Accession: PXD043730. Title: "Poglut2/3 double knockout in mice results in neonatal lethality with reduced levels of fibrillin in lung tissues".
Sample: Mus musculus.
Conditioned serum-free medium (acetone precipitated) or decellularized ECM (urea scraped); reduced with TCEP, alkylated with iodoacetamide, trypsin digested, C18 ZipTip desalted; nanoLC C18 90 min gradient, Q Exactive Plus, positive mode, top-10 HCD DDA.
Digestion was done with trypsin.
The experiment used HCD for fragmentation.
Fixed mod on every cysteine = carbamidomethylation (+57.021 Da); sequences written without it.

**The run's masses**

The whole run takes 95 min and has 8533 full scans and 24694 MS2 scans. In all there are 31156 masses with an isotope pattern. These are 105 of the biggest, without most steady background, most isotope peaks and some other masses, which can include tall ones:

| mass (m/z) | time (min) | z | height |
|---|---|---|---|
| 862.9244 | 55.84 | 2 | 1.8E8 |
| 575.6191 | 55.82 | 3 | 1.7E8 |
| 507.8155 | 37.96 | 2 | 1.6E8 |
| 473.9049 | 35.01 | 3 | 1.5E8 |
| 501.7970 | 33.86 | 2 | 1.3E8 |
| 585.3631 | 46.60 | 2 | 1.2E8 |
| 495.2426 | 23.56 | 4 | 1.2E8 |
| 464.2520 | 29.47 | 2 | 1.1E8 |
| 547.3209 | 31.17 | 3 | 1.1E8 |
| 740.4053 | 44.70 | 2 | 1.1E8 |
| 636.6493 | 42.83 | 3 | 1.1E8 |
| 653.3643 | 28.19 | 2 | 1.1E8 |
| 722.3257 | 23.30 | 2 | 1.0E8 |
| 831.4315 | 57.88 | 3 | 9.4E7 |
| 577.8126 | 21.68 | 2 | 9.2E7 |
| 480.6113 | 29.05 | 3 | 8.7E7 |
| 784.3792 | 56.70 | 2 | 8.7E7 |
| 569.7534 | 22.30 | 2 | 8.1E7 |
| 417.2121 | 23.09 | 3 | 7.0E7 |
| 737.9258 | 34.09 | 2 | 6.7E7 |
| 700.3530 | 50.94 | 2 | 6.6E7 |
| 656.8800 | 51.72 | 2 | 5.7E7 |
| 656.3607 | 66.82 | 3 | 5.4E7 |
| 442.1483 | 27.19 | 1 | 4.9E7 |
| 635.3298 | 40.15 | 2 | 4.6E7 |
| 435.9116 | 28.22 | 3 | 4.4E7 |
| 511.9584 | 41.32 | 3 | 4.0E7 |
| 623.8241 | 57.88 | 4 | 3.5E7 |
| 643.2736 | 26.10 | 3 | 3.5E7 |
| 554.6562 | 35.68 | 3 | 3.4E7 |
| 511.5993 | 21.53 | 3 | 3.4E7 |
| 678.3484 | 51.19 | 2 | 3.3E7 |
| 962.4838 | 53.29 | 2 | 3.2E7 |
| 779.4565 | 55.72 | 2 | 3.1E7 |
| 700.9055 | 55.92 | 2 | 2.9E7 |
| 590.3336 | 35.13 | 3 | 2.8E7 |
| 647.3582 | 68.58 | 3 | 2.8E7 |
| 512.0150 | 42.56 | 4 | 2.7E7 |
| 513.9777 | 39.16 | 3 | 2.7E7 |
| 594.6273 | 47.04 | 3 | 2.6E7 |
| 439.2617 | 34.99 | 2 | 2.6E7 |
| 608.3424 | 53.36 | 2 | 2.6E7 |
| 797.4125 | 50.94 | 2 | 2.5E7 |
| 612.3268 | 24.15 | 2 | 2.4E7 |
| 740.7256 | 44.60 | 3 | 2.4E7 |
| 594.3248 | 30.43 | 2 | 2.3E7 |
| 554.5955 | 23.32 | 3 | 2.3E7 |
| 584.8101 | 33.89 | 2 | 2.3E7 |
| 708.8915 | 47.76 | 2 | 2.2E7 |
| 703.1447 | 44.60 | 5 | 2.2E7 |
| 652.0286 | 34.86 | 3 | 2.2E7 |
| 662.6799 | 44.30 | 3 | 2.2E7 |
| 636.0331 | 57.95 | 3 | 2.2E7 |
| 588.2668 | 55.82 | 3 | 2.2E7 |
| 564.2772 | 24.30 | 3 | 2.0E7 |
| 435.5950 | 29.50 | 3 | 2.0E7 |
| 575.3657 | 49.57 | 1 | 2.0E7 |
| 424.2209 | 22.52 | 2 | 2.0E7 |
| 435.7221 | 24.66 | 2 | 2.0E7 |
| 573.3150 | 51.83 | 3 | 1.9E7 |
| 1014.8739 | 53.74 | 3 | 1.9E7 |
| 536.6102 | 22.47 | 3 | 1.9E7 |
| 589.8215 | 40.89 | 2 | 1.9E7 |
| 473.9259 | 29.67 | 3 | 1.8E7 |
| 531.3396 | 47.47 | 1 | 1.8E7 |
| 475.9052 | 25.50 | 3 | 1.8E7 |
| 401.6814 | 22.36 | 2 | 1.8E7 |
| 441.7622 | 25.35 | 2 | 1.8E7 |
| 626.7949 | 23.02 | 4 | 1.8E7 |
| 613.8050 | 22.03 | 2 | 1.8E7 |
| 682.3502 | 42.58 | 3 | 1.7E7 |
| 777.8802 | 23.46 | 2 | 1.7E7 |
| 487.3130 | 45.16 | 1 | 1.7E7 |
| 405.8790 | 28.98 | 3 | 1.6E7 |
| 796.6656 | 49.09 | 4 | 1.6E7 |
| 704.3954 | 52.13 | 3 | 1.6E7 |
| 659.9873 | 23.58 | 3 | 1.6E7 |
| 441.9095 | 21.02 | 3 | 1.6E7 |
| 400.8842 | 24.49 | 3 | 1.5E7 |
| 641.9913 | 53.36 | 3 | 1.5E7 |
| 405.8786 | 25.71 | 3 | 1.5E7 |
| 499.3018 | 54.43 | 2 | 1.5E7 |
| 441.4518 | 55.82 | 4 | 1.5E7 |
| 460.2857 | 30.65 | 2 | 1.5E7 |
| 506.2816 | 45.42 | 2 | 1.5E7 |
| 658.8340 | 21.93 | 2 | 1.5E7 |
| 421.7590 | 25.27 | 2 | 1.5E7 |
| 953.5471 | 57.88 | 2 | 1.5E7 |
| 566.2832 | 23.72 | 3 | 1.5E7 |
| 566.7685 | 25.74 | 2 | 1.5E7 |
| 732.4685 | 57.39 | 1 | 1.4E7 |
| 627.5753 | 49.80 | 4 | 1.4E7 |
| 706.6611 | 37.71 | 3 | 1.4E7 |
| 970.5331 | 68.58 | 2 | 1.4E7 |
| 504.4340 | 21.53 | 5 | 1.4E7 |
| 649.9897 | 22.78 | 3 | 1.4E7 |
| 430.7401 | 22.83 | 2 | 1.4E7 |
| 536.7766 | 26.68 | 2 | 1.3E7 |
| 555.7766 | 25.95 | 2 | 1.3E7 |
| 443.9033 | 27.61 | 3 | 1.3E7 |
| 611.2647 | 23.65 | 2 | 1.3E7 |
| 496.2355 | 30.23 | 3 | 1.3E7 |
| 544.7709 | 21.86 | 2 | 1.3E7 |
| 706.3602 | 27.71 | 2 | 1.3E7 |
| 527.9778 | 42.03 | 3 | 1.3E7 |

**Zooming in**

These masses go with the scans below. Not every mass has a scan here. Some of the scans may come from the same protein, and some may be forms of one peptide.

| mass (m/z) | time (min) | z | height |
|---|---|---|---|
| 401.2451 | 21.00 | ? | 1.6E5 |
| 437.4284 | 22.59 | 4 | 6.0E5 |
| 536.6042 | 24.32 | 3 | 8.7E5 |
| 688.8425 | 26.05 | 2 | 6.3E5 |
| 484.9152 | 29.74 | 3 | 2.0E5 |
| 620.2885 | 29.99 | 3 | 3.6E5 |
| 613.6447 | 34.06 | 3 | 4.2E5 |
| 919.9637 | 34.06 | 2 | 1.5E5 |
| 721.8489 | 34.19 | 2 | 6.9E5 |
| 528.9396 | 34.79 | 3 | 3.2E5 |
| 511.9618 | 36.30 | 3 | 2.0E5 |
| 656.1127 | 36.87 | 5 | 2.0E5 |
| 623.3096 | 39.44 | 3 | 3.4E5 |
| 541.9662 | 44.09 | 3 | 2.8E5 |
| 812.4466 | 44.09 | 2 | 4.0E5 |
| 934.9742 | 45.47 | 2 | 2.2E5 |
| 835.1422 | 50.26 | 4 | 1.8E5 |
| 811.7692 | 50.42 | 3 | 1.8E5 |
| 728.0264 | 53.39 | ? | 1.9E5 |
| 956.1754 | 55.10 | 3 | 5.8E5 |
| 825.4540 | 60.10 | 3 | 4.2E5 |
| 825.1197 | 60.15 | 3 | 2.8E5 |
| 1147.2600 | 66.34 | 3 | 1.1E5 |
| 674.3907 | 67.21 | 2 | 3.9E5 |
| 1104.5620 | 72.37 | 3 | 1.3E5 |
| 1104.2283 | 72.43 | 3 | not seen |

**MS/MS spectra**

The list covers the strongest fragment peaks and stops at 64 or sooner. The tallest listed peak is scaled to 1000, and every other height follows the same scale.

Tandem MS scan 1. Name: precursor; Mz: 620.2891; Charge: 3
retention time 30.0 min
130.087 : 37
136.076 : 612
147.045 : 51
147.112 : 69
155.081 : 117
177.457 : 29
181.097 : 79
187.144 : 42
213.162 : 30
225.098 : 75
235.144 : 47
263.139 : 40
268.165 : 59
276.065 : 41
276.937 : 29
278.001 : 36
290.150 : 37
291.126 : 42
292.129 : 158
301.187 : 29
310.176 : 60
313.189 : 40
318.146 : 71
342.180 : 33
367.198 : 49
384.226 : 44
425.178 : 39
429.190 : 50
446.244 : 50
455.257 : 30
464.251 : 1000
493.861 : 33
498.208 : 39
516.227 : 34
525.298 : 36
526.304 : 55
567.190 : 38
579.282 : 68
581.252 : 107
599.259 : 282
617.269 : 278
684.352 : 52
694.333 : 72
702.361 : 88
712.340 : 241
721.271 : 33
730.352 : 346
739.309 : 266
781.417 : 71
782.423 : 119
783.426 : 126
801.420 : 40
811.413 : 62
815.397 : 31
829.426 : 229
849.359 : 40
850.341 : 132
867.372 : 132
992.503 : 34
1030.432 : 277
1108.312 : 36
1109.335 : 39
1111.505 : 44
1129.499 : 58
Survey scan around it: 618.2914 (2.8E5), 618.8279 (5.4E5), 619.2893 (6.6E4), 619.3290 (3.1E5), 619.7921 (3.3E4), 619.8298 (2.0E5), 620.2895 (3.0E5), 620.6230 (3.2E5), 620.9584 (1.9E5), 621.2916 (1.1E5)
Possible identities:
1. HSFGSTIVYQCDPGYK, firm, 99%
Protein: Sushi, von Willebrand factor type A, EGF and pentraxin domain-containing protein 1 (Svep1, A2AVA0)
Fragment annotation:
* 147.11 = y1
* 310.18 = y2
* 367.20 = y3
* 464.25 = y4
* 579.28 = y5
* 739.31 = y6
* 867.37 = y7
* 1030.43 = y8
* 1129.50 = y9
* 225.10 = b2
* 429.19 = b4
* 516.23 = b5
* 617.27 = b6
* 730.35 = b7
* 829.43 = b8
* 130.09 = y1-NH3
* 446.24 = y4-H2O
* 849.36 = y7-H2O
* 850.34 = y7-NH3
* 425.18 = y7-H2O²⁺
* 498.21 = b5-H2O
* 599.26 = b6-H2O
* 712.34 = b7-H2O
* 811.41 = b8-H2O
* 702.36 = a7
* 155.08 = int(PG)
* 213.16 = int(IV)
* 235.14 = int(VY-CO)
* 263.14 = int(VY)
* 276.07 = int(CD)
* 292.13 = int(YQ)
* 318.15 = int(PGY)
* 567.19 = int(YQCD)
* 136.08 = Imm-Y

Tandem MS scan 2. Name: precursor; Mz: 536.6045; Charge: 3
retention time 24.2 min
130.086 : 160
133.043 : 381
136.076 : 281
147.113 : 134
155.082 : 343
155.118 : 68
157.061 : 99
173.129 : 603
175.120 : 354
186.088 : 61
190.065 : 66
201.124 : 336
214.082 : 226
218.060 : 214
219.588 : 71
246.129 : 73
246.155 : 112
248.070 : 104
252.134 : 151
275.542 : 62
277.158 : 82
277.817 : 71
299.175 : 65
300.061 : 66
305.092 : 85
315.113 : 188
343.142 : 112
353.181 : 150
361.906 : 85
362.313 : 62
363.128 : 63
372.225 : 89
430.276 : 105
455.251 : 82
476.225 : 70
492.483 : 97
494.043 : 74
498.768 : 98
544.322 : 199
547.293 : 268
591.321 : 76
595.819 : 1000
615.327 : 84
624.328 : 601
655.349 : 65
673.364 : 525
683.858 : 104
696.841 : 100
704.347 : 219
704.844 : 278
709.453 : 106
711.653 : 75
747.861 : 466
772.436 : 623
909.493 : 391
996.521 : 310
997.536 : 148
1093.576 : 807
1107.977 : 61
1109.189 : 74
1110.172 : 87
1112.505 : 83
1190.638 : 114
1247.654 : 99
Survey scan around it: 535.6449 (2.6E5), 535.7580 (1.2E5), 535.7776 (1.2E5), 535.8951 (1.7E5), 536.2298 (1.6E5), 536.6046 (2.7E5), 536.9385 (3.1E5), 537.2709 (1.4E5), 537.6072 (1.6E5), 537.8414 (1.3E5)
Possible identities:
1. ISCGPPSHVENAIAR, firm, 99%
Protein: Sushi, von Willebrand factor type A, EGF and pentraxin domain-containing protein 1 (Svep1, A2AVA0)
Fragment annotation:
* 175.12 = y1
* 246.16 = y2
* 430.28 = y4
* 544.32 = y5
* 673.36 = y6
* 772.44 = y7
* 909.49 = y8
* 455.25 = y8²⁺
* 996.52 = y9
* 498.77 = y9²⁺
* 1093.58 = y10
* 547.29 = y10²⁺
* 1190.64 = y11
* 595.82 = y11²⁺
* 1247.65 = y12
* 624.33 = y12²⁺
* 704.35 = y13²⁺
* 747.86 = y14²⁺
* 201.12 = b2
* 655.35 = y6-H2O
* 615.33 = y12-H2O²⁺
* 343.14 = b3-H2O
* 173.13 = a2
* 155.08 = int(GP)
* 186.09 = int(NA)
* 190.07 = int(CG-CO)
* 218.06 = int(CG)
* 248.07 = int(SC)
* 252.13 = int(GPP)
* 299.18 = int(NAI)
* 305.09 = int(SCG)
* 315.11 = int(CGP)
* 133.04 = Imm-C(cam)
* 704.84 = y13²⁺ 13C

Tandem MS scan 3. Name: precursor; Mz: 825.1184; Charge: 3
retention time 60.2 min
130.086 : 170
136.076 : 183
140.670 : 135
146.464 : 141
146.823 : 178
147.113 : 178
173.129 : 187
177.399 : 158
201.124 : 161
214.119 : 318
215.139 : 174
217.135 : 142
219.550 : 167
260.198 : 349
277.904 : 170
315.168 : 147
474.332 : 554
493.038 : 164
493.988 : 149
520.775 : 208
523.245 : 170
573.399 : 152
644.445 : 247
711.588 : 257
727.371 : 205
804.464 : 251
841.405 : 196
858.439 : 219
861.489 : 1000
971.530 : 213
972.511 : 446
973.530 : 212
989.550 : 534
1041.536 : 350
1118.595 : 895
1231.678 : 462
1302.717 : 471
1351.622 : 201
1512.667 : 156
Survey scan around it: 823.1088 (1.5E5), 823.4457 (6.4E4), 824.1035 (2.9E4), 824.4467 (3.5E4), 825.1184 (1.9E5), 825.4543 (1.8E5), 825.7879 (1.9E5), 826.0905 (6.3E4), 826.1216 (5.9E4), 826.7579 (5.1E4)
Possible identities:
1. VNTSSALANISLALEQGCAVTLLK, firm, 99%
Protein: Ras GTPase-activating-like protein IQGAP1 (Iqgap1, Q9JKF1)
Fragment annotation:
* 147.11 = y1
* 260.20 = y2
* 474.33 = y4
* 573.40 = y5
* 644.45 = y6
* 804.46 = y7
* 861.49 = y8
* 989.55 = y9
* 1118.60 = y10
* 1231.68 = y11
* 1302.72 = y12
* 214.12 = b2
* 315.17 = b3
* 858.44 = b9
* 971.53 = b10
* 130.09 = y1-NH3
* 972.51 = y9-NH3
* 727.37 = b8-NH3
* 841.41 = b9-NH3
* 1041.54 = b11-NH3
* 173.13 = int(IS-CO)
* 201.12 = int(IS)
* 215.14 = int(TL)

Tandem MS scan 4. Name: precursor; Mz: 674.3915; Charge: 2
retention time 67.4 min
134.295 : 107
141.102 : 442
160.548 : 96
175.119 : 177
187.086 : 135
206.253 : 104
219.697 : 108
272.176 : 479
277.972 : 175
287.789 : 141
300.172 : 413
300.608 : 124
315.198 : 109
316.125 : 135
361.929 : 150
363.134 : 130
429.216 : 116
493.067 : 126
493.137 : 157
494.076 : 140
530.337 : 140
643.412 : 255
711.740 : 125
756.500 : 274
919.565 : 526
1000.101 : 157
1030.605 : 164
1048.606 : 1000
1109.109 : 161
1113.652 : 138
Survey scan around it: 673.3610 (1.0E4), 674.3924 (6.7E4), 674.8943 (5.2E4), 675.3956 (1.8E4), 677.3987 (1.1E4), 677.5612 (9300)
Possible identities:
1. LWEYLLELLR, firm, 99%
Protein: Spectrin beta chain, non-erythrocytic 1 (Sptbn1, Q62261)
Fragment annotation:
* 175.12 = y1
* 530.34 = y4
* 643.41 = y5
* 756.50 = y6
* 919.57 = y7
* 1048.61 = y8
* 300.17 = b2
* 429.22 = b3
* 1030.61 = y8-H2O
* 272.18 = a2

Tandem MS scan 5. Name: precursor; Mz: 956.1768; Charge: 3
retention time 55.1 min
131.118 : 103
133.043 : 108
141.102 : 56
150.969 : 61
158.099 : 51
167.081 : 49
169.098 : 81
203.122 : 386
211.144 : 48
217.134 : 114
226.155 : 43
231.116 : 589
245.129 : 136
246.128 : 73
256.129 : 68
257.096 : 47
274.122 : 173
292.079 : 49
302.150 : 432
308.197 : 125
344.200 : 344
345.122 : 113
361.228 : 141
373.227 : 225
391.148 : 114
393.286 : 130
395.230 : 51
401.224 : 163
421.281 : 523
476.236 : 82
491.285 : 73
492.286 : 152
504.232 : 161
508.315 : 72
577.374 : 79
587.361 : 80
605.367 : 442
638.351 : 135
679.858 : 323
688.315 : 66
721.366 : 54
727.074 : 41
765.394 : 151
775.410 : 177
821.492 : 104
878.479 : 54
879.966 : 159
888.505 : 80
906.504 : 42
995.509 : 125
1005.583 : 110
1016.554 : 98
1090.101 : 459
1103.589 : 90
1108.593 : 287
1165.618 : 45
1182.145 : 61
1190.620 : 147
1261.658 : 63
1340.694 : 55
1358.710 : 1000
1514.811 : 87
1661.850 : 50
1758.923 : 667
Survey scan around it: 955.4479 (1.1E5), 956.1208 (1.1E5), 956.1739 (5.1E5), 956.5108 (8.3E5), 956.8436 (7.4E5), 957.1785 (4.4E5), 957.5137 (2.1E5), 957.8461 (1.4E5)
Possible identities:
1. MVLCPSPPLIPFGVPASSGALHFGSTVK, firm, 99%
Protein: Sushi, von Willebrand factor type A, EGF and pentraxin domain-containing protein 1 (Svep1, A2AVA0)
Fragment annotation:
* 491.29 = y5
* 638.35 = y6
* 775.41 = y7
* 888.51 = y8
* 1016.55 = y10
* 1103.59 = y11
* 1190.62 = y12
* 1261.66 = y13
* 1358.71 = y14
* 679.86 = y14²⁺
* 1514.81 = y16
* 1758.92 = y18
* 879.97 = y18²⁺
* 1090.10 = y22²⁺
* 1182.15 = y24²⁺
* 231.12 = b2
* 344.20 = b3
* 504.23 = b4
* 688.32 = b6
* 995.51 = b9
* 1108.59 = b10
* 1340.69 = y14-H2O
* 203.12 = a2
* 476.24 = a4
* 141.10 = int(PA-CO)
* 169.10 = int(PA)
* 211.14 = int(PL)
* 217.13 = int(PF-CO)
* 245.13 = int(PF)
* 246.13 = int(LC-CO)
* 256.13 = int(PAS)
* 274.12 = int(LC)
* 302.15 = int(PFG)
* 308.20 = int(PPL)
* 345.12 = int(CPS)
* 395.23 = int(SPPL)
* 421.28 = int(PPLI)
* 492.29 = int(PSPPL)
* 605.37 = int(PSPPLI)
* 133.04 = Imm-C(cam)

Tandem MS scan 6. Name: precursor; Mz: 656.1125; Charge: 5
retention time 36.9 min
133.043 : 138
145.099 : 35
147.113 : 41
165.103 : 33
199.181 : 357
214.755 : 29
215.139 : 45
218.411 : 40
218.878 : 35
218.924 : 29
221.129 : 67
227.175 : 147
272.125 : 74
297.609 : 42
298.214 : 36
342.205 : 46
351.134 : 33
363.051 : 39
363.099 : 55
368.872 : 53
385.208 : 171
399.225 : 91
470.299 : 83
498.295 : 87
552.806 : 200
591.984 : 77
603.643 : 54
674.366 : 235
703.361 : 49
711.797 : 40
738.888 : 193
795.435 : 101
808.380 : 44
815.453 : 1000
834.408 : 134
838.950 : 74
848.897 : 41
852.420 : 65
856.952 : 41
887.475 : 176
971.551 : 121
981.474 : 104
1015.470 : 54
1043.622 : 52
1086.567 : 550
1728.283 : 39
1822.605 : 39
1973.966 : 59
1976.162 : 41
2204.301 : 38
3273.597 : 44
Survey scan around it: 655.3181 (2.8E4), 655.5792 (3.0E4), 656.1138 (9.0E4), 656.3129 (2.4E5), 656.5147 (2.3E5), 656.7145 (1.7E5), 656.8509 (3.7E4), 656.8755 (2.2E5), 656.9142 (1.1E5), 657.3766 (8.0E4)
Possible identities:
1. VKVDSSSMFCSDCPSLEGSVPHLRPASGNR, good, 90%
Protein: Sushi, von Willebrand factor type A, EGF and pentraxin domain-containing protein 1 (Svep1, A2AVA0)
Fragment annotation:
* 552.81 = y10²⁺
* 368.87 = y10³⁺
* 674.37 = y13²⁺
* 738.89 = y14²⁺
* 795.44 = y15²⁺
* 838.95 = y16²⁺
* 887.48 = y17²⁺
* 591.98 = y17³⁺
* 703.36 = b7
* 834.41 = b8
* 981.47 = b9
* 363.10 = int(CSD)
* 133.04 = Imm-C(cam)
Likely interfering peptide: IIDGVPVEITEK/2 at m/z 656.87, with y1 147.11, b2 227.18, b3 342.21, b4 399.23, b5 498.30, y7 815.45, y10 1086.57

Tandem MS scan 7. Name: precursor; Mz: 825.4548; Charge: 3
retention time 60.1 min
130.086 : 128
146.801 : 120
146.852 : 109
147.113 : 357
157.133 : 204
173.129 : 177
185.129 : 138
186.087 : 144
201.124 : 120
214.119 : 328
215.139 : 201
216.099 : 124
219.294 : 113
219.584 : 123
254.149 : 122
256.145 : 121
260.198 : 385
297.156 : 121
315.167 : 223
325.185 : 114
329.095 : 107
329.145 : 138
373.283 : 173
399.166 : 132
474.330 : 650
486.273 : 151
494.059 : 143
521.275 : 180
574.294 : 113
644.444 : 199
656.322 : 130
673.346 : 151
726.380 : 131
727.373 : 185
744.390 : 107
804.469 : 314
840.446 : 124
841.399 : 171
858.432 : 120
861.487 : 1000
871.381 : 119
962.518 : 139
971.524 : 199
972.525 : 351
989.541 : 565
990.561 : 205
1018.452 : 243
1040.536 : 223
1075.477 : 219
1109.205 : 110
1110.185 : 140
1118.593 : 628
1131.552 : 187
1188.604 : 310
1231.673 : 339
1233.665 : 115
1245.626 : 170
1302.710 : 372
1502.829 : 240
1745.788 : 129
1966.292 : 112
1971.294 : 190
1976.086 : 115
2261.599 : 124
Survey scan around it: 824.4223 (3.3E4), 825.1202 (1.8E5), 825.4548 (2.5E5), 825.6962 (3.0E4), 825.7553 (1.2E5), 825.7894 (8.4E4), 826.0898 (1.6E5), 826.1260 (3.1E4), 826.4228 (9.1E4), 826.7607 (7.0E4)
Possible identities:
1. VNTSSALANISLALEQGCAVTLLK at M+1, good, 90%
Protein: Ras GTPase-activating-like protein IQGAP1 (Iqgap1, Q9JKF1)
Fragment annotation:
* 147.11 = y1
* 260.20 = y2
* 373.28 = y3
* 474.33 = y4
* 644.44 = y6
* 804.47 = y7
* 861.49 = y8
* 989.54 = y9
* 1118.59 = y10
* 1231.67 = y11
* 1302.71 = y12
* 1502.83 = y14
* 214.12 = b2
* 315.17 = b3
* 673.35 = b7
* 744.39 = b8
* 858.43 = b9
* 971.52 = b10
* 130.09 = y1-NH3
* 972.53 = y9-NH3
* 486.27 = y9-H2O²⁺
* 297.16 = b3-H2O
* 656.32 = b7-NH3
* 726.38 = b8-H2O
* 841.40 = b9-NH3
* 1040.54 = b11-H2O
* 157.13 = int(AL-CO)
* 173.13 = int(IS-CO)
* 185.13 = int(AL)
* 186.09 = int(AN)
* 201.12 = int(IS)
* 215.14 = int(TL)
* 216.10 = int(NT)

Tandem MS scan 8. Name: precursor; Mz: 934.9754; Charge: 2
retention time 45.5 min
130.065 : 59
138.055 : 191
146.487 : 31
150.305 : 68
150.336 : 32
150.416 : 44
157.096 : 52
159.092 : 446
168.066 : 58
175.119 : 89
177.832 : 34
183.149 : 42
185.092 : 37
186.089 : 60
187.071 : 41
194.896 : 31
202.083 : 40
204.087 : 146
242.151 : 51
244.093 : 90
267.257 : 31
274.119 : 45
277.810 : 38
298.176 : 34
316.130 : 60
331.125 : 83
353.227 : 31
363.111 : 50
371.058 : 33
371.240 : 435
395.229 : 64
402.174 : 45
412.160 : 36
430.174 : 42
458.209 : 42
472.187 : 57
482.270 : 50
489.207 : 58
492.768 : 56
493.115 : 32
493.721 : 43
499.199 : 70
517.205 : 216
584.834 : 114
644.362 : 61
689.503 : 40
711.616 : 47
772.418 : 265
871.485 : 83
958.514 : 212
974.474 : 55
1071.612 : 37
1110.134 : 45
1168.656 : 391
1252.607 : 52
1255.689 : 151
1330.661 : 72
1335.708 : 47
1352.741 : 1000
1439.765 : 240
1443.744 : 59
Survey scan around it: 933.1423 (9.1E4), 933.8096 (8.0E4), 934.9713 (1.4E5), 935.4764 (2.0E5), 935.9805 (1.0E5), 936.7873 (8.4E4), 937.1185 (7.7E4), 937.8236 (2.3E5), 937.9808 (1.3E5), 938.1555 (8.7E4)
Possible identities:
1. GGEWSPSPLSVQCIPVR, firm, 99%
Protein: Sushi, von Willebrand factor type A, EGF and pentraxin domain-containing protein 1 (Svep1, A2AVA0)
Fragment annotation:
* 175.12 = y1
* 371.24 = y3
* 644.36 = y5
* 772.42 = y6
* 871.49 = y7
* 958.51 = y8
* 1071.61 = y9
* 1168.66 = y10
* 584.83 = y10²⁺
* 1255.69 = y11
* 1352.74 = y12
* 1439.77 = y13
* 244.09 = b3
* 430.17 = b4
* 517.21 = b5
* 1335.71 = y12-NH3
* 412.16 = b4-H2O
* 499.20 = b5-H2O
* 489.21 = a5
* 157.10 = int(SP-CO)
* 185.09 = int(SP)
* 187.07 = int(GE)
* 274.12 = int(WS)
* 298.18 = int(SPL)
* 316.13 = int(EW)
* 395.23 = int(PSPL)
* 159.09 = Imm-W

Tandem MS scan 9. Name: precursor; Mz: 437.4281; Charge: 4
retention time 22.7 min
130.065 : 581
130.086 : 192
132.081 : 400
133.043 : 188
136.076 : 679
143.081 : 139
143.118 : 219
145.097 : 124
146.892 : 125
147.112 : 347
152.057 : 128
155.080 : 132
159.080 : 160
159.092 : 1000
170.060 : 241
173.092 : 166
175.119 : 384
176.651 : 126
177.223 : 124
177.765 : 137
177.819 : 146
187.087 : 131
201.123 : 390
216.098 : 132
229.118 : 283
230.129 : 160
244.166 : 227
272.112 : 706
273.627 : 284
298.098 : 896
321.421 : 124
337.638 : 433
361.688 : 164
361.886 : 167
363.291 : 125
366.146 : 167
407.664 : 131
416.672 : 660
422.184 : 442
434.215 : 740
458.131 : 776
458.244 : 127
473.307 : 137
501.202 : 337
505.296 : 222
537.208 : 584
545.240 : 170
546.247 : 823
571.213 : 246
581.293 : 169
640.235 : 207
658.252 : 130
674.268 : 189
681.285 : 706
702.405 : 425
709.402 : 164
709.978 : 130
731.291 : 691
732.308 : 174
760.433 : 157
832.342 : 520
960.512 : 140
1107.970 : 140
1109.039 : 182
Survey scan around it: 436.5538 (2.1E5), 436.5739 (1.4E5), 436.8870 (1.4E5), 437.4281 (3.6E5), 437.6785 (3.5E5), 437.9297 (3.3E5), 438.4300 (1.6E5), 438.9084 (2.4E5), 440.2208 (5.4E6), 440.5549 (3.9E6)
Possible identities:
1. CHCLSAWTGHDCSR, firm, 99%
Protein: Sushi, von Willebrand factor type A, EGF and pentraxin domain-containing protein 1 (Svep1, A2AVA0)
Fragment annotation:
* 175.12 = y1
* 422.18 = y3
* 537.21 = y4
* 674.27 = y5
* 337.64 = y5²⁺
* 731.29 = y6
* 366.15 = y6²⁺
* 832.34 = y7
* 416.67 = y7²⁺
* 545.24 = y9²⁺
* 298.10 = b2
* 458.13 = b3
* 571.21 = b4
* 658.25 = b5
* 407.66 = y7-H2O²⁺
* 501.20 = y8-NH3²⁺
* 640.24 = b5-H2O
* 133.04 = a1
* 201.12 = int(LS)
* 458.24 = int(LSAW)
* 159.09 = Imm-W

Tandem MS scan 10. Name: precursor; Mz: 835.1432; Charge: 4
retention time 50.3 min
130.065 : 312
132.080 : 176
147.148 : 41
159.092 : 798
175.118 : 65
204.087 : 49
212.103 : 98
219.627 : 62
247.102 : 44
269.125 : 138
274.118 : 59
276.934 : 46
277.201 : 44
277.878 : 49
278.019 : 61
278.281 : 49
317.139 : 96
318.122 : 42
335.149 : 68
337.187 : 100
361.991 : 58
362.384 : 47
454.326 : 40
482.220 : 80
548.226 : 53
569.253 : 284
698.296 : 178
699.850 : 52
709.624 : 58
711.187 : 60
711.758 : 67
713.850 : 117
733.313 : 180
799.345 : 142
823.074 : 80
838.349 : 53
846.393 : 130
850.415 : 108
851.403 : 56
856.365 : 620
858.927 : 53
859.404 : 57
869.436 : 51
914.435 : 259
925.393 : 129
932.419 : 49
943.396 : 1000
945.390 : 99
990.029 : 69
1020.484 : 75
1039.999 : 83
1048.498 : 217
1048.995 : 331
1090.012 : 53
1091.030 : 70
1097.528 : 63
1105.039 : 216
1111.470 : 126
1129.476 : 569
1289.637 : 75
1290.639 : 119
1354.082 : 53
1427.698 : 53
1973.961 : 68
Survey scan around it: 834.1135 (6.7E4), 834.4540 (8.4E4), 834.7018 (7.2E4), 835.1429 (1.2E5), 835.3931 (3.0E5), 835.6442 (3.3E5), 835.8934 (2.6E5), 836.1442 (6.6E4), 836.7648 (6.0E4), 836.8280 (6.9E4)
Possible identities:
1. CRPGFDLVGSSIHLCQPNGLWSGTESFCR, firm, 99%
Protein: Sushi, von Willebrand factor type A, EGF and pentraxin domain-containing protein 1 (Svep1, A2AVA0)
Fragment annotation:
* 175.12 = y1
* 335.15 = y2
* 482.22 = y3
* 569.25 = y4
* 698.30 = y5
* 799.35 = y6
* 856.37 = y7
* 943.40 = y8
* 1129.48 = y9
* 317.14 = b2
* 733.31 = b6
* 846.39 = b7
* 1289.64 = b12
* 713.85 = b13²⁺
* 850.42 = b15²⁺
* 914.44 = b16²⁺
* 1048.50 = b19²⁺
* 1105.04 = b20²⁺
* 318.12 = y2-NH3
* 838.35 = y7-H2O
* 925.39 = y8-H2O
* 1111.47 = y9-H2O
* 212.10 = int(PN)
* 269.13 = int(PNG)
* 274.12 = int(WS)
* 159.09 = Imm-W
* 1049.00 = b19²⁺ 13C

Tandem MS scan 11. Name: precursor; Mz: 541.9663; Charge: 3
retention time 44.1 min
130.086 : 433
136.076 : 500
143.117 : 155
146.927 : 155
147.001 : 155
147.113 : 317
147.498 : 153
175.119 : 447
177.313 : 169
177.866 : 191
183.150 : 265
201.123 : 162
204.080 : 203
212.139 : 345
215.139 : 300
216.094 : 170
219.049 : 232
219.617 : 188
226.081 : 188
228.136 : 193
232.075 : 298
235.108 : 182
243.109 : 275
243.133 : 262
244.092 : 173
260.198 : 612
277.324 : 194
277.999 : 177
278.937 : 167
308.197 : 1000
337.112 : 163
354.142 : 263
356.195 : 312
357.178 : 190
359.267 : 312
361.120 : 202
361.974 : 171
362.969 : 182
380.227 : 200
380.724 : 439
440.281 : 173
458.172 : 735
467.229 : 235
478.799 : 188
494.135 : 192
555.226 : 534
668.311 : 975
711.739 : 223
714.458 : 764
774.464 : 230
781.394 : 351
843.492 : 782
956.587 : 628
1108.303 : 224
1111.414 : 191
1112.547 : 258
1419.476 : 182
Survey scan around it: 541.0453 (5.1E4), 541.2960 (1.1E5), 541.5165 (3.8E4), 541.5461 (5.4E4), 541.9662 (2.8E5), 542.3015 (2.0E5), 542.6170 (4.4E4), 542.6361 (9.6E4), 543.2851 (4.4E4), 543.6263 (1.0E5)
Possible identities:
1. CAEPPLLENQLVLK, firm, 99%
Protein: Sushi, von Willebrand factor type A, EGF and pentraxin domain-containing protein 1 (Svep1, A2AVA0)
Fragment annotation:
* 147.11 = y1
* 260.20 = y2
* 359.27 = y3
* 714.46 = y6
* 843.49 = y7
* 956.59 = y8
* 478.80 = y8²⁺
* 232.08 = b2
* 361.12 = b3
* 458.17 = b4
* 555.23 = b5
* 668.31 = b6
* 781.39 = b7
* 130.09 = y1-NH3
* 204.08 = a2
* 215.14 = int(LE-CO)
* 226.08 = int(EN-H2O)
* 243.11 = int(NQ)
* 243.13 = int(LE)
* 244.09 = int(EN)
* 308.20 = int(PPL)
* 356.20 = int(NQL)
* 357.18 = int(LEN)

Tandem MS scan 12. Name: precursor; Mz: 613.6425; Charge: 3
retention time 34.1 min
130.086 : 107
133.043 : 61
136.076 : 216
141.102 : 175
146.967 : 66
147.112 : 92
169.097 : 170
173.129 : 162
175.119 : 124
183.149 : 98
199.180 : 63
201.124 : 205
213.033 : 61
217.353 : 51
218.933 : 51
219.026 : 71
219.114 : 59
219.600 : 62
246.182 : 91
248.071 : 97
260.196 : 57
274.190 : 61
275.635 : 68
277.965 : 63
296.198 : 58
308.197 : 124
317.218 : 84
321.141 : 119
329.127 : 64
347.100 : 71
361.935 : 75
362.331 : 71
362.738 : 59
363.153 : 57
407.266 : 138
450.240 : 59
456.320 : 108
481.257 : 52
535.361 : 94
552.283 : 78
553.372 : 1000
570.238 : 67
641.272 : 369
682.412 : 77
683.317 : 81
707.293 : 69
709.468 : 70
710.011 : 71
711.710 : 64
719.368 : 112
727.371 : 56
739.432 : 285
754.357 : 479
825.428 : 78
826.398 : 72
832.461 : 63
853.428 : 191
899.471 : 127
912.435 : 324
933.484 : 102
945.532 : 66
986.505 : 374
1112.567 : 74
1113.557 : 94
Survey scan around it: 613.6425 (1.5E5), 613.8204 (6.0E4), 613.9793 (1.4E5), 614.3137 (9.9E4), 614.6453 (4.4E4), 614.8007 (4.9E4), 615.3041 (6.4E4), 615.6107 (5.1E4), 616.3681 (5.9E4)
Possible identities:
1. APPSCQLVSCGEPPIVK, firm, 99%
Protein: Sushi, von Willebrand factor type A, EGF and pentraxin domain-containing protein 1 (Svep1, A2AVA0)
Fragment annotation:
* 147.11 = y1
* 246.18 = y2
* 456.32 = y4
* 553.37 = y5
* 682.41 = y6
* 739.43 = y7
* 899.47 = y8
* 450.24 = y8²⁺
* 986.51 = y9
* 169.10 = b2
* 641.27 = b6
* 754.36 = b7
* 853.43 = b8
* 130.09 = y1-NH3
* 141.10 = a2
* 825.43 = a8
* 248.07 = int(SC)
* 308.20 = int(PPI)
* 347.10 = int(CGE)
* 407.27 = int(PPIV)
* 570.24 = int(PPSCQ)
* 683.32 = int(PPSCQL)
* 133.04 = Imm-C(cam)

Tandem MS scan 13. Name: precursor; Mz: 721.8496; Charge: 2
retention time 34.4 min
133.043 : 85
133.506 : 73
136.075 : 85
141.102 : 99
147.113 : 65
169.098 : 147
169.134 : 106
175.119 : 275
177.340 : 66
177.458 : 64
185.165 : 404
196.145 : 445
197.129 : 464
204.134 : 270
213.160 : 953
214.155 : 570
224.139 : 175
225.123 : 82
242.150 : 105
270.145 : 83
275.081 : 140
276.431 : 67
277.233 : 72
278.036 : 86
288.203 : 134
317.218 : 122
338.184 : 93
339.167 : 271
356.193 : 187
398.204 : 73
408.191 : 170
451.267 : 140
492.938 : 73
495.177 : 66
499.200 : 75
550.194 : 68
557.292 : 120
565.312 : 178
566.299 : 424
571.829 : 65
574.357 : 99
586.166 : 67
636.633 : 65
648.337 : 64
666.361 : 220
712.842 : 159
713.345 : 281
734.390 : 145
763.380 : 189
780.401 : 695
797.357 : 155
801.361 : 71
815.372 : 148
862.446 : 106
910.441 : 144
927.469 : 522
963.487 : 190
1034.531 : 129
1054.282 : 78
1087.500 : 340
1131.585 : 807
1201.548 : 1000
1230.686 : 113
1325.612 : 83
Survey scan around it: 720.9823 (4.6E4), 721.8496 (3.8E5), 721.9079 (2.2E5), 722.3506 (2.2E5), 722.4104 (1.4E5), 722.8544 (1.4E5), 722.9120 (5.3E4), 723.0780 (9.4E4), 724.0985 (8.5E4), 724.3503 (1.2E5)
Possible identities:
1. QINCFNTNYLR, firm, 99%
Protein: Extracellular matrix protein 1 (Ecm1, Q61508)
Fragment annotation:
* 175.12 = y1
* 288.20 = y2
* 451.27 = y3
* 565.31 = y4
* 666.36 = y5
* 780.40 = y6
* 927.47 = y7
* 1087.50 = y8
* 1201.55 = y9
* 242.15 = b2
* 356.19 = b3
* 763.38 = y6-NH3
* 910.44 = y7-NH3
* 224.14 = b2-H2O
* 225.12 = b2-NH3
* 338.18 = b3-H2O
* 339.17 = b3-NH3
* 499.20 = b4-NH3
* 214.16 = a2
* 712.84 = parent-H2O²⁺
* 275.08 = int(NC)
* 133.04 = Imm-C(cam)
* 136.08 = Imm-Y

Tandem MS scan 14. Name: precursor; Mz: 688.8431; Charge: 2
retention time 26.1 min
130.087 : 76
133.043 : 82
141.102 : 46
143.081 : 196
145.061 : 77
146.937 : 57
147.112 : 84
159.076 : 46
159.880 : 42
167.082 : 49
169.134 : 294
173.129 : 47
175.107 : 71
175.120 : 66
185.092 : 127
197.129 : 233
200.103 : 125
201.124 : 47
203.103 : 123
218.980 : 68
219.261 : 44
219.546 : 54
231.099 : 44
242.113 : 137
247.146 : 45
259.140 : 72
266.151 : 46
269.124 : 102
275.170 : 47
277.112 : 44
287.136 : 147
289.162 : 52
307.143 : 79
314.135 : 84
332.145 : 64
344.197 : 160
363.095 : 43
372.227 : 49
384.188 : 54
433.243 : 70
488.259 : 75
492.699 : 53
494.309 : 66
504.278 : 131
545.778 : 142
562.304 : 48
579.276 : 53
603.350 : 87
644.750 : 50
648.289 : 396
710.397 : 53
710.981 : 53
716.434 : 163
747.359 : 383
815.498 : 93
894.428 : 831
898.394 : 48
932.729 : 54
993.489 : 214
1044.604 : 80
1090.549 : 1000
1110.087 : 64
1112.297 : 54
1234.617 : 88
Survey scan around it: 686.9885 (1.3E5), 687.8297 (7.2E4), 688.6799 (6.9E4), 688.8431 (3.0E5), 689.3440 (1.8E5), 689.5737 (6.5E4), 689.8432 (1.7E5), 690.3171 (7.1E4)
Possible identities:
1. AAGSPVFVCQANR, firm, 99%
Protein: Sushi, von Willebrand factor type A, EGF and pentraxin domain-containing protein 1 (Svep1, A2AVA0)
Fragment annotation:
* 175.12 = y1
* 289.16 = y2
* 488.26 = y4
* 648.29 = y5
* 747.36 = y6
* 894.43 = y7
* 993.49 = y8
* 1090.55 = y9
* 545.78 = y9²⁺
* 143.08 = b2
* 200.10 = b3
* 287.14 = b4
* 384.19 = b5
* 269.12 = b4-H2O
* 259.14 = a4
* 145.06 = int(GS)
* 167.08 = int(SP-H2O)
* 169.13 = int(PV-CO)
* 185.09 = int(SP)
* 197.13 = int(PV)
* 242.11 = int(GSP)
* 247.15 = int(VF)
* 344.20 = int(PVF)
* 133.04 = Imm-C(cam)

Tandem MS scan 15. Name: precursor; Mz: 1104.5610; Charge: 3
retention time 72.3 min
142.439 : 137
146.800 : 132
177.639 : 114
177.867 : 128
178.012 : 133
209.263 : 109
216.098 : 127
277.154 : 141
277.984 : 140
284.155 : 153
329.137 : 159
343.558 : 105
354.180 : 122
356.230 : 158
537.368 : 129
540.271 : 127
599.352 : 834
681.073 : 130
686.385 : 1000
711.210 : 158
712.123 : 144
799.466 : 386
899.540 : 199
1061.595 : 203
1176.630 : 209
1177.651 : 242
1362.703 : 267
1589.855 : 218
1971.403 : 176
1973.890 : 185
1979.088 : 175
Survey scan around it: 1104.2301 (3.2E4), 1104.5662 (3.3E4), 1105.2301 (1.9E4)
Possible identities:
1. GEGFNPAESFVGSISQLNLWDYVLSPQQVK at M+2, tentative, 60%
Protein: Sushi, von Willebrand factor type A, EGF and pentraxin domain-containing protein 1 (Svep1, A2AVA0), if the peptide is right
Fragment annotation:
* 599.35 = y5
* 686.39 = y6
* 799.47 = y7
* 1061.60 = y9
* 1176.63 = y10
* 1362.70 = y11
* 1589.86 = y13
* 356.23 = y3-H2O
* 216.10 = a3
* 354.18 = int(PQQ)

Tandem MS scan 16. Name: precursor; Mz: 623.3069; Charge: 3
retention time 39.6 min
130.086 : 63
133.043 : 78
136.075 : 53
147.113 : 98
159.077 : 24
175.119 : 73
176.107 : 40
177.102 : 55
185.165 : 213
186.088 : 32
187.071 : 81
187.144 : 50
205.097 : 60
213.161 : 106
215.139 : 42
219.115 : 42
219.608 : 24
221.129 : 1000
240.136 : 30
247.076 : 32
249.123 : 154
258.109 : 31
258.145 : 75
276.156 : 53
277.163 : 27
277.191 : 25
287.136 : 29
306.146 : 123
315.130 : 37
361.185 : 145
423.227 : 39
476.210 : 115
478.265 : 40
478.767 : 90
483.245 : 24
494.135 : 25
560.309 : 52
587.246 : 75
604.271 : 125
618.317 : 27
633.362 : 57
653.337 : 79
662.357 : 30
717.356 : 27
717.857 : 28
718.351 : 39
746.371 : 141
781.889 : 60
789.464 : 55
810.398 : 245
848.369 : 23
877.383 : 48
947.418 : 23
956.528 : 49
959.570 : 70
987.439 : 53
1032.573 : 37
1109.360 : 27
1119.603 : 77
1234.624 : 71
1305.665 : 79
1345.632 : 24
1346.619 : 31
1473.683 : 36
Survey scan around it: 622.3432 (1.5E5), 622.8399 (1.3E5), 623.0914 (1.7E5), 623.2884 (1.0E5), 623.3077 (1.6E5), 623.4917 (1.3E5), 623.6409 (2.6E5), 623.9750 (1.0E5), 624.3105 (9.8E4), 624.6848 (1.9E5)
Possible identities:
1. TFGAGEADCGLRPLFEK, firm, 99%
Protein: Prothrombin (F2, P00735, Bos taurus), a common contaminant
Fragment annotation:
* 147.11 = y1
* 276.16 = y2
* 423.23 = y3
* 633.36 = y5
* 789.46 = y6
* 959.57 = y8
* 1119.60 = y9
* 560.31 = y9²⁺
* 1234.62 = y10
* 1305.67 = y11
* 653.34 = y11²⁺
* 717.86 = y12²⁺
* 746.37 = y13²⁺
* 781.89 = y14²⁺
* 810.40 = y15²⁺
* 249.12 = b2
* 306.15 = b3
* 130.09 = y1-NH3
* 258.15 = y2-H2O
* 221.13 = a2
* 159.08 = int(GE-CO)
* 177.10 = int(FG-CO)
* 186.09 = int(GAG)
* 187.07 = int(GE)
* 205.10 = int(FG)
* 258.11 = int(AGE)
* 315.13 = int(GAGE)
* 133.04 = Imm-C(cam)

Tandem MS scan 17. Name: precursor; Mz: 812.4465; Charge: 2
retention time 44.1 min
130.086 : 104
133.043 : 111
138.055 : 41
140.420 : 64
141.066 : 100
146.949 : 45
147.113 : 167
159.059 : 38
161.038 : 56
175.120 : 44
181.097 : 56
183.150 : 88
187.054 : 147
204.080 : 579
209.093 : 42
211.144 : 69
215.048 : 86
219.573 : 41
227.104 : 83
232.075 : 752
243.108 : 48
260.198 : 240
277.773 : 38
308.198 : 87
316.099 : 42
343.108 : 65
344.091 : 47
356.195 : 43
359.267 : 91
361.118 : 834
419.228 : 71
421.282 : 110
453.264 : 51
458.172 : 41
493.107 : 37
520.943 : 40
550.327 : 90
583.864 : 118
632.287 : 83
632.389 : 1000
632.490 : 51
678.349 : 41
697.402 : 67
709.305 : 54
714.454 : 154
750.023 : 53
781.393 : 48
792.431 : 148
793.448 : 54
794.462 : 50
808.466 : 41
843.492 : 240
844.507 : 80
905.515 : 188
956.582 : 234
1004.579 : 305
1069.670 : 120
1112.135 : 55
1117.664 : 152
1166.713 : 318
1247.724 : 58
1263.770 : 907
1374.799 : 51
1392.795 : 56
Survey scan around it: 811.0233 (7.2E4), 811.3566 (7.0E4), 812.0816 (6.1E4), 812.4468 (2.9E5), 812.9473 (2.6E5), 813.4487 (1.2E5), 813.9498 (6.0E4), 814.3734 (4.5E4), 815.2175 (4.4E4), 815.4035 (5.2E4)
The same neutral mass as scan 11, at another charge and at about the same time. Shared peaks include scan 11's b4, b7, y1, y2, y3, y6, y7 and y8.
Possible identities:
1. CAEPPLLENQLVLK, firm, 99%
Protein: Sushi, von Willebrand factor type A, EGF and pentraxin domain-containing protein 1 (Svep1, A2AVA0)
Fragment annotation:
* 147.11 = y1
* 260.20 = y2
* 359.27 = y3
* 714.45 = y6
* 843.49 = y7
* 956.58 = y8
* 1069.67 = y9
* 1166.71 = y10
* 583.86 = y10²⁺
* 1263.77 = y11
* 632.39 = y11²⁺
* 232.08 = b2
* 361.12 = b3
* 458.17 = b4
* 781.39 = b7
* 130.09 = y1-NH3
* 1374.80 = y12-H2O
* 343.11 = b3-H2O
* 133.04 = a1
* 204.08 = a2
* 183.15 = int(PL-CO)
* 209.09 = int(EP-H2O)
* 211.14 = int(PL)
* 227.10 = int(EP)
* 243.11 = int(NQ)
* 308.20 = int(PPL)
* 356.20 = int(NQL)
* 421.28 = int(PPLL)
* 550.33 = int(PPLLE)

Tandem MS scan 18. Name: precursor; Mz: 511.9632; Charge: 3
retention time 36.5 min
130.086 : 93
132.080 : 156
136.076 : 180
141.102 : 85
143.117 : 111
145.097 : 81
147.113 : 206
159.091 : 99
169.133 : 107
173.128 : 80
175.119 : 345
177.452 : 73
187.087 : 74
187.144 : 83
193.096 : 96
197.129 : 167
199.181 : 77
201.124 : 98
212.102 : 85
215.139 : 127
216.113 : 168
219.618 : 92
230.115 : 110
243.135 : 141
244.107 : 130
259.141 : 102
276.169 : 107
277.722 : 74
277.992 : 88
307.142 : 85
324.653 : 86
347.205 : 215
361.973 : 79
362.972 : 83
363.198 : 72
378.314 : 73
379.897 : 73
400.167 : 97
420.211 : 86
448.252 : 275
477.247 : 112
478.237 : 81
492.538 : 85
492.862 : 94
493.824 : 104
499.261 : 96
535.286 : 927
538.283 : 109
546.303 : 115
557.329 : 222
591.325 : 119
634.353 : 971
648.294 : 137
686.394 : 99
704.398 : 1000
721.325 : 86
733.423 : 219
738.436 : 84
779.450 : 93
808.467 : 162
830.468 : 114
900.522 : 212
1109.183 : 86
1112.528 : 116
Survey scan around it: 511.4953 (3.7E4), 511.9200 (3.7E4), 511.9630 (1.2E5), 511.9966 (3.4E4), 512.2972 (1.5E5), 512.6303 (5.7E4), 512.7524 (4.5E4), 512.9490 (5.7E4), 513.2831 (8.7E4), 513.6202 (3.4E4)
Possible identities:
1. KLLSDFPVVSTATR, firm, 99%
Protein: Sushi, von Willebrand factor type A, EGF and pentraxin domain-containing protein 1 (Svep1, A2AVA0)
Fragment annotation:
* 175.12 = y1
* 276.17 = y2
* 347.21 = y3
* 448.25 = y4
* 535.29 = y5
* 634.35 = y6
* 733.42 = y7
* 830.47 = y8
* 557.33 = b5
* 704.40 = b6
* 900.52 = b8
* 259.14 = y2-NH3
* 216.11 = y4-NH3²⁺
* 169.13 = b3-H2O²⁺
* 686.39 = b6-H2O
* 173.13 = int(LS-CO)
* 197.13 = int(PV)
* 201.12 = int(LS)

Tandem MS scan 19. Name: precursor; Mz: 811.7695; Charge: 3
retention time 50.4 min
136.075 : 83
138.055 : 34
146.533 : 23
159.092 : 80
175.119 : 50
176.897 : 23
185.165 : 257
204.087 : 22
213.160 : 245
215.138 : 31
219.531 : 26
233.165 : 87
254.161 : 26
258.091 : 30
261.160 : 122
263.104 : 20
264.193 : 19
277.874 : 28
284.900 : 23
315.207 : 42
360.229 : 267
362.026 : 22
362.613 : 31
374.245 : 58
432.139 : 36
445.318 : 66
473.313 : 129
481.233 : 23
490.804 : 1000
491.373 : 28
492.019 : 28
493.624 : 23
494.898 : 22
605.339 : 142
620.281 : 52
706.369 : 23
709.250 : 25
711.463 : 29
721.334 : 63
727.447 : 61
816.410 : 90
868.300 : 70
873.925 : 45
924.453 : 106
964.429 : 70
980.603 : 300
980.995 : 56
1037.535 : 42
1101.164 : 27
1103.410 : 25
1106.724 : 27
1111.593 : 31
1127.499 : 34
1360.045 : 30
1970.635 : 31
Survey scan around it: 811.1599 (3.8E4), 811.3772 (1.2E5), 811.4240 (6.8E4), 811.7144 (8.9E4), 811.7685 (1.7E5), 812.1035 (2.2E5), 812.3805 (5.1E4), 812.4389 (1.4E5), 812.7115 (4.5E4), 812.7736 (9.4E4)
Possible identities:
1. VIFLITDGYSN(+0.98)GGDPRPIAASLR, firm, 98%
Protein: Sushi, von Willebrand factor type A, EGF and pentraxin domain-containing protein 1 (Svep1, A2AVA0)
Fragment annotation:
* 175.12 = y1
* 727.45 = y7
* 980.60 = y9
* 490.80 = y9²⁺
* 605.34 = y12²⁺
* 706.37 = y14²⁺
* 816.41 = y16²⁺
* 873.93 = y17²⁺
* 924.45 = y18²⁺
* 981.00 = y19²⁺
* 1037.54 = y20²⁺
* 213.16 = b2
* 360.23 = b3
* 473.31 = b4
* 185.17 = a2
* 445.32 = a4
* 215.14 = int(IT)
* 233.17 = int(IF-CO)
* 254.16 = int(PR)
* 261.16 = int(IF)
* 374.25 = int(IFL)
* 136.08 = Imm-Y

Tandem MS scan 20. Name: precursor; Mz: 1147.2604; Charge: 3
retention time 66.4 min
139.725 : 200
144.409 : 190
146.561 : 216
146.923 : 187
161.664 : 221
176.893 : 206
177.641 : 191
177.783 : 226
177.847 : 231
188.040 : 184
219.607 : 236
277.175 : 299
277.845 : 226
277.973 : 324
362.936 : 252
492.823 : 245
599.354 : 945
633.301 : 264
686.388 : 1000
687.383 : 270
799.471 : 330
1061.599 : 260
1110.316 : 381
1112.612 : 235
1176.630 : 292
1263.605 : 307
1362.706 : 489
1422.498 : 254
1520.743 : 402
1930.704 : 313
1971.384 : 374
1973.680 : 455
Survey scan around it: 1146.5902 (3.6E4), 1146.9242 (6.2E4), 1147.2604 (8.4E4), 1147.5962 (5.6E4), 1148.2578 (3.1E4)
Possible identities:
1. KGEGFNPAESFVGSISQLNLWDYVLSPQQVK at M+2, good, 85%
Protein: Sushi, von Willebrand factor type A, EGF and pentraxin domain-containing protein 1 (Svep1, A2AVA0)
Fragment annotation:
* 599.35 = y5
* 686.39 = y6
* 799.47 = y7
* 1061.60 = y9
* 1176.63 = y10
* 1362.71 = y11
* 633.30 = b6
* 1263.61 = b12
* 1520.74 = b15

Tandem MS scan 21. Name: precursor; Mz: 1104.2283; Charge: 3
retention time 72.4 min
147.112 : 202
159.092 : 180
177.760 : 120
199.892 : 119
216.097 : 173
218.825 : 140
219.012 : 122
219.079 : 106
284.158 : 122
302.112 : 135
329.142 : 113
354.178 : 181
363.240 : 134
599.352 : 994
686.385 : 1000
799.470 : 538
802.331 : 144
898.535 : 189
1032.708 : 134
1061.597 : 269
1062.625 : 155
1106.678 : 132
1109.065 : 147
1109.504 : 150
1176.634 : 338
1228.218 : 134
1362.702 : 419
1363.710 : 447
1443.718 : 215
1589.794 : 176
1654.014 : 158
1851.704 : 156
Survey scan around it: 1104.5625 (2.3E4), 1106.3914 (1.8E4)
Possible identities:
1. GEGFNPAESFVGSISQLNLWDYVLSPQQVK at M+1, good, 85%
Protein: Sushi, von Willebrand factor type A, EGF and pentraxin domain-containing protein 1 (Svep1, A2AVA0)
Fragment annotation:
* 147.11 = y1
* 599.35 = y5
* 686.39 = y6
* 799.47 = y7
* 898.54 = y8
* 1061.60 = y9
* 1176.63 = y10
* 1362.70 = y11
* 802.33 = b8
* 216.10 = a3
* 302.11 = int(WD)
* 354.18 = int(PQQ)
* 159.09 = Imm-W
* 1363.71 = y11 13C

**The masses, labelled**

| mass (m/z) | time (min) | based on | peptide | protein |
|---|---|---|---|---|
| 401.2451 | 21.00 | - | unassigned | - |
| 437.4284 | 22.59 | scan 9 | CHCLSAWTGHDCSR | Svep1 |
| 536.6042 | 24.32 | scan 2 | ISCGPPSHVENAIAR | Svep1 |
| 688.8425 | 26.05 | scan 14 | AAGSPVFVCQANR | Svep1 |
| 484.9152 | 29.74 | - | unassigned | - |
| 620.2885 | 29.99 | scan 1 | HSFGSTIVYQCDPGYK | Svep1 |
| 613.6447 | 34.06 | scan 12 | APPSCQLVSCGEPPIVK | Svep1 |
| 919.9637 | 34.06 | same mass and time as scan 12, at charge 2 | APPSCQLVSCGEPPIVK | Svep1 |
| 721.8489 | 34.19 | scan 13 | QINCFNTNYLR | Ecm1 |
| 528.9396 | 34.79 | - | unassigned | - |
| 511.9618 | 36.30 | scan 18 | KLLSDFPVVSTATR | Svep1 |
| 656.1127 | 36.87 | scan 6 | VKVDSSSMFCSDCPSLEGSVPHLRPASGNR | Svep1 |
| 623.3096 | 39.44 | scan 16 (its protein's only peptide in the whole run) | TFGAGEADCGLRPLFEK | F2 of Bos taurus, a contaminant (rests on one peptide) |
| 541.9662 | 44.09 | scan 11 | CAEPPLLENQLVLK | Svep1 |
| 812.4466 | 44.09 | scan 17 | CAEPPLLENQLVLK | Svep1 |
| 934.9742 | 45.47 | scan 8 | GGEWSPSPLSVQCIPVR | Svep1 |
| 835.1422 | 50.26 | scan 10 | CRPGFDLVGSSIHLCQPNGLWSGTESFCR | Svep1 |
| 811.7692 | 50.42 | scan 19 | VIFLITDGYSN(+0.98)GGDPRPIAASLR | Svep1 |
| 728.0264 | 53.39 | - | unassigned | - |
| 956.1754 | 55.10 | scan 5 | MVLCPSPPLIPFGVPASSGALHFGSTVK | Svep1 |
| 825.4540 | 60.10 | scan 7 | VNTSSALANISLALEQGCAVTLLK at M+1 | Iqgap1 |
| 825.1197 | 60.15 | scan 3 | VNTSSALANISLALEQGCAVTLLK | Iqgap1 |
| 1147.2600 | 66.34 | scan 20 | KGEGFNPAESFVGSISQLNLWDYVLSPQQVK at M+2 | Svep1 |
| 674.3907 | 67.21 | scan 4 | LWEYLLELLR | Sptbn1 |
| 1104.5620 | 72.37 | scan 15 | GEGFNPAESFVGSISQLNLWDYVLSPQQVK at M+2 (uncertain) | Svep1, if the peptide is right |
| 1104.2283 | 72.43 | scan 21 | GEGFNPAESFVGSISQLNLWDYVLSPQQVK at M+1 | Svep1 |

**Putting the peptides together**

- Scans 1, 2, 5, 6, 8, 9, 10, 11, 12, 14, 17, 18, 19, 20 and 21: 14 peptides of Sushi, von Willebrand factor type A, EGF and pentraxin domain-containing protein 1 (Svep1, A2AVA0). These scans cover residues 109-122, 191-213, 407-435, 1559-1589, 1618-1647, 1953-1969, 2128-2144, 2236-2248, 2322-2335, 2377-2404, 3253-3268, 3410-3424 and 3548-3561 of its 3567 residues. Scan 15 may belong here too.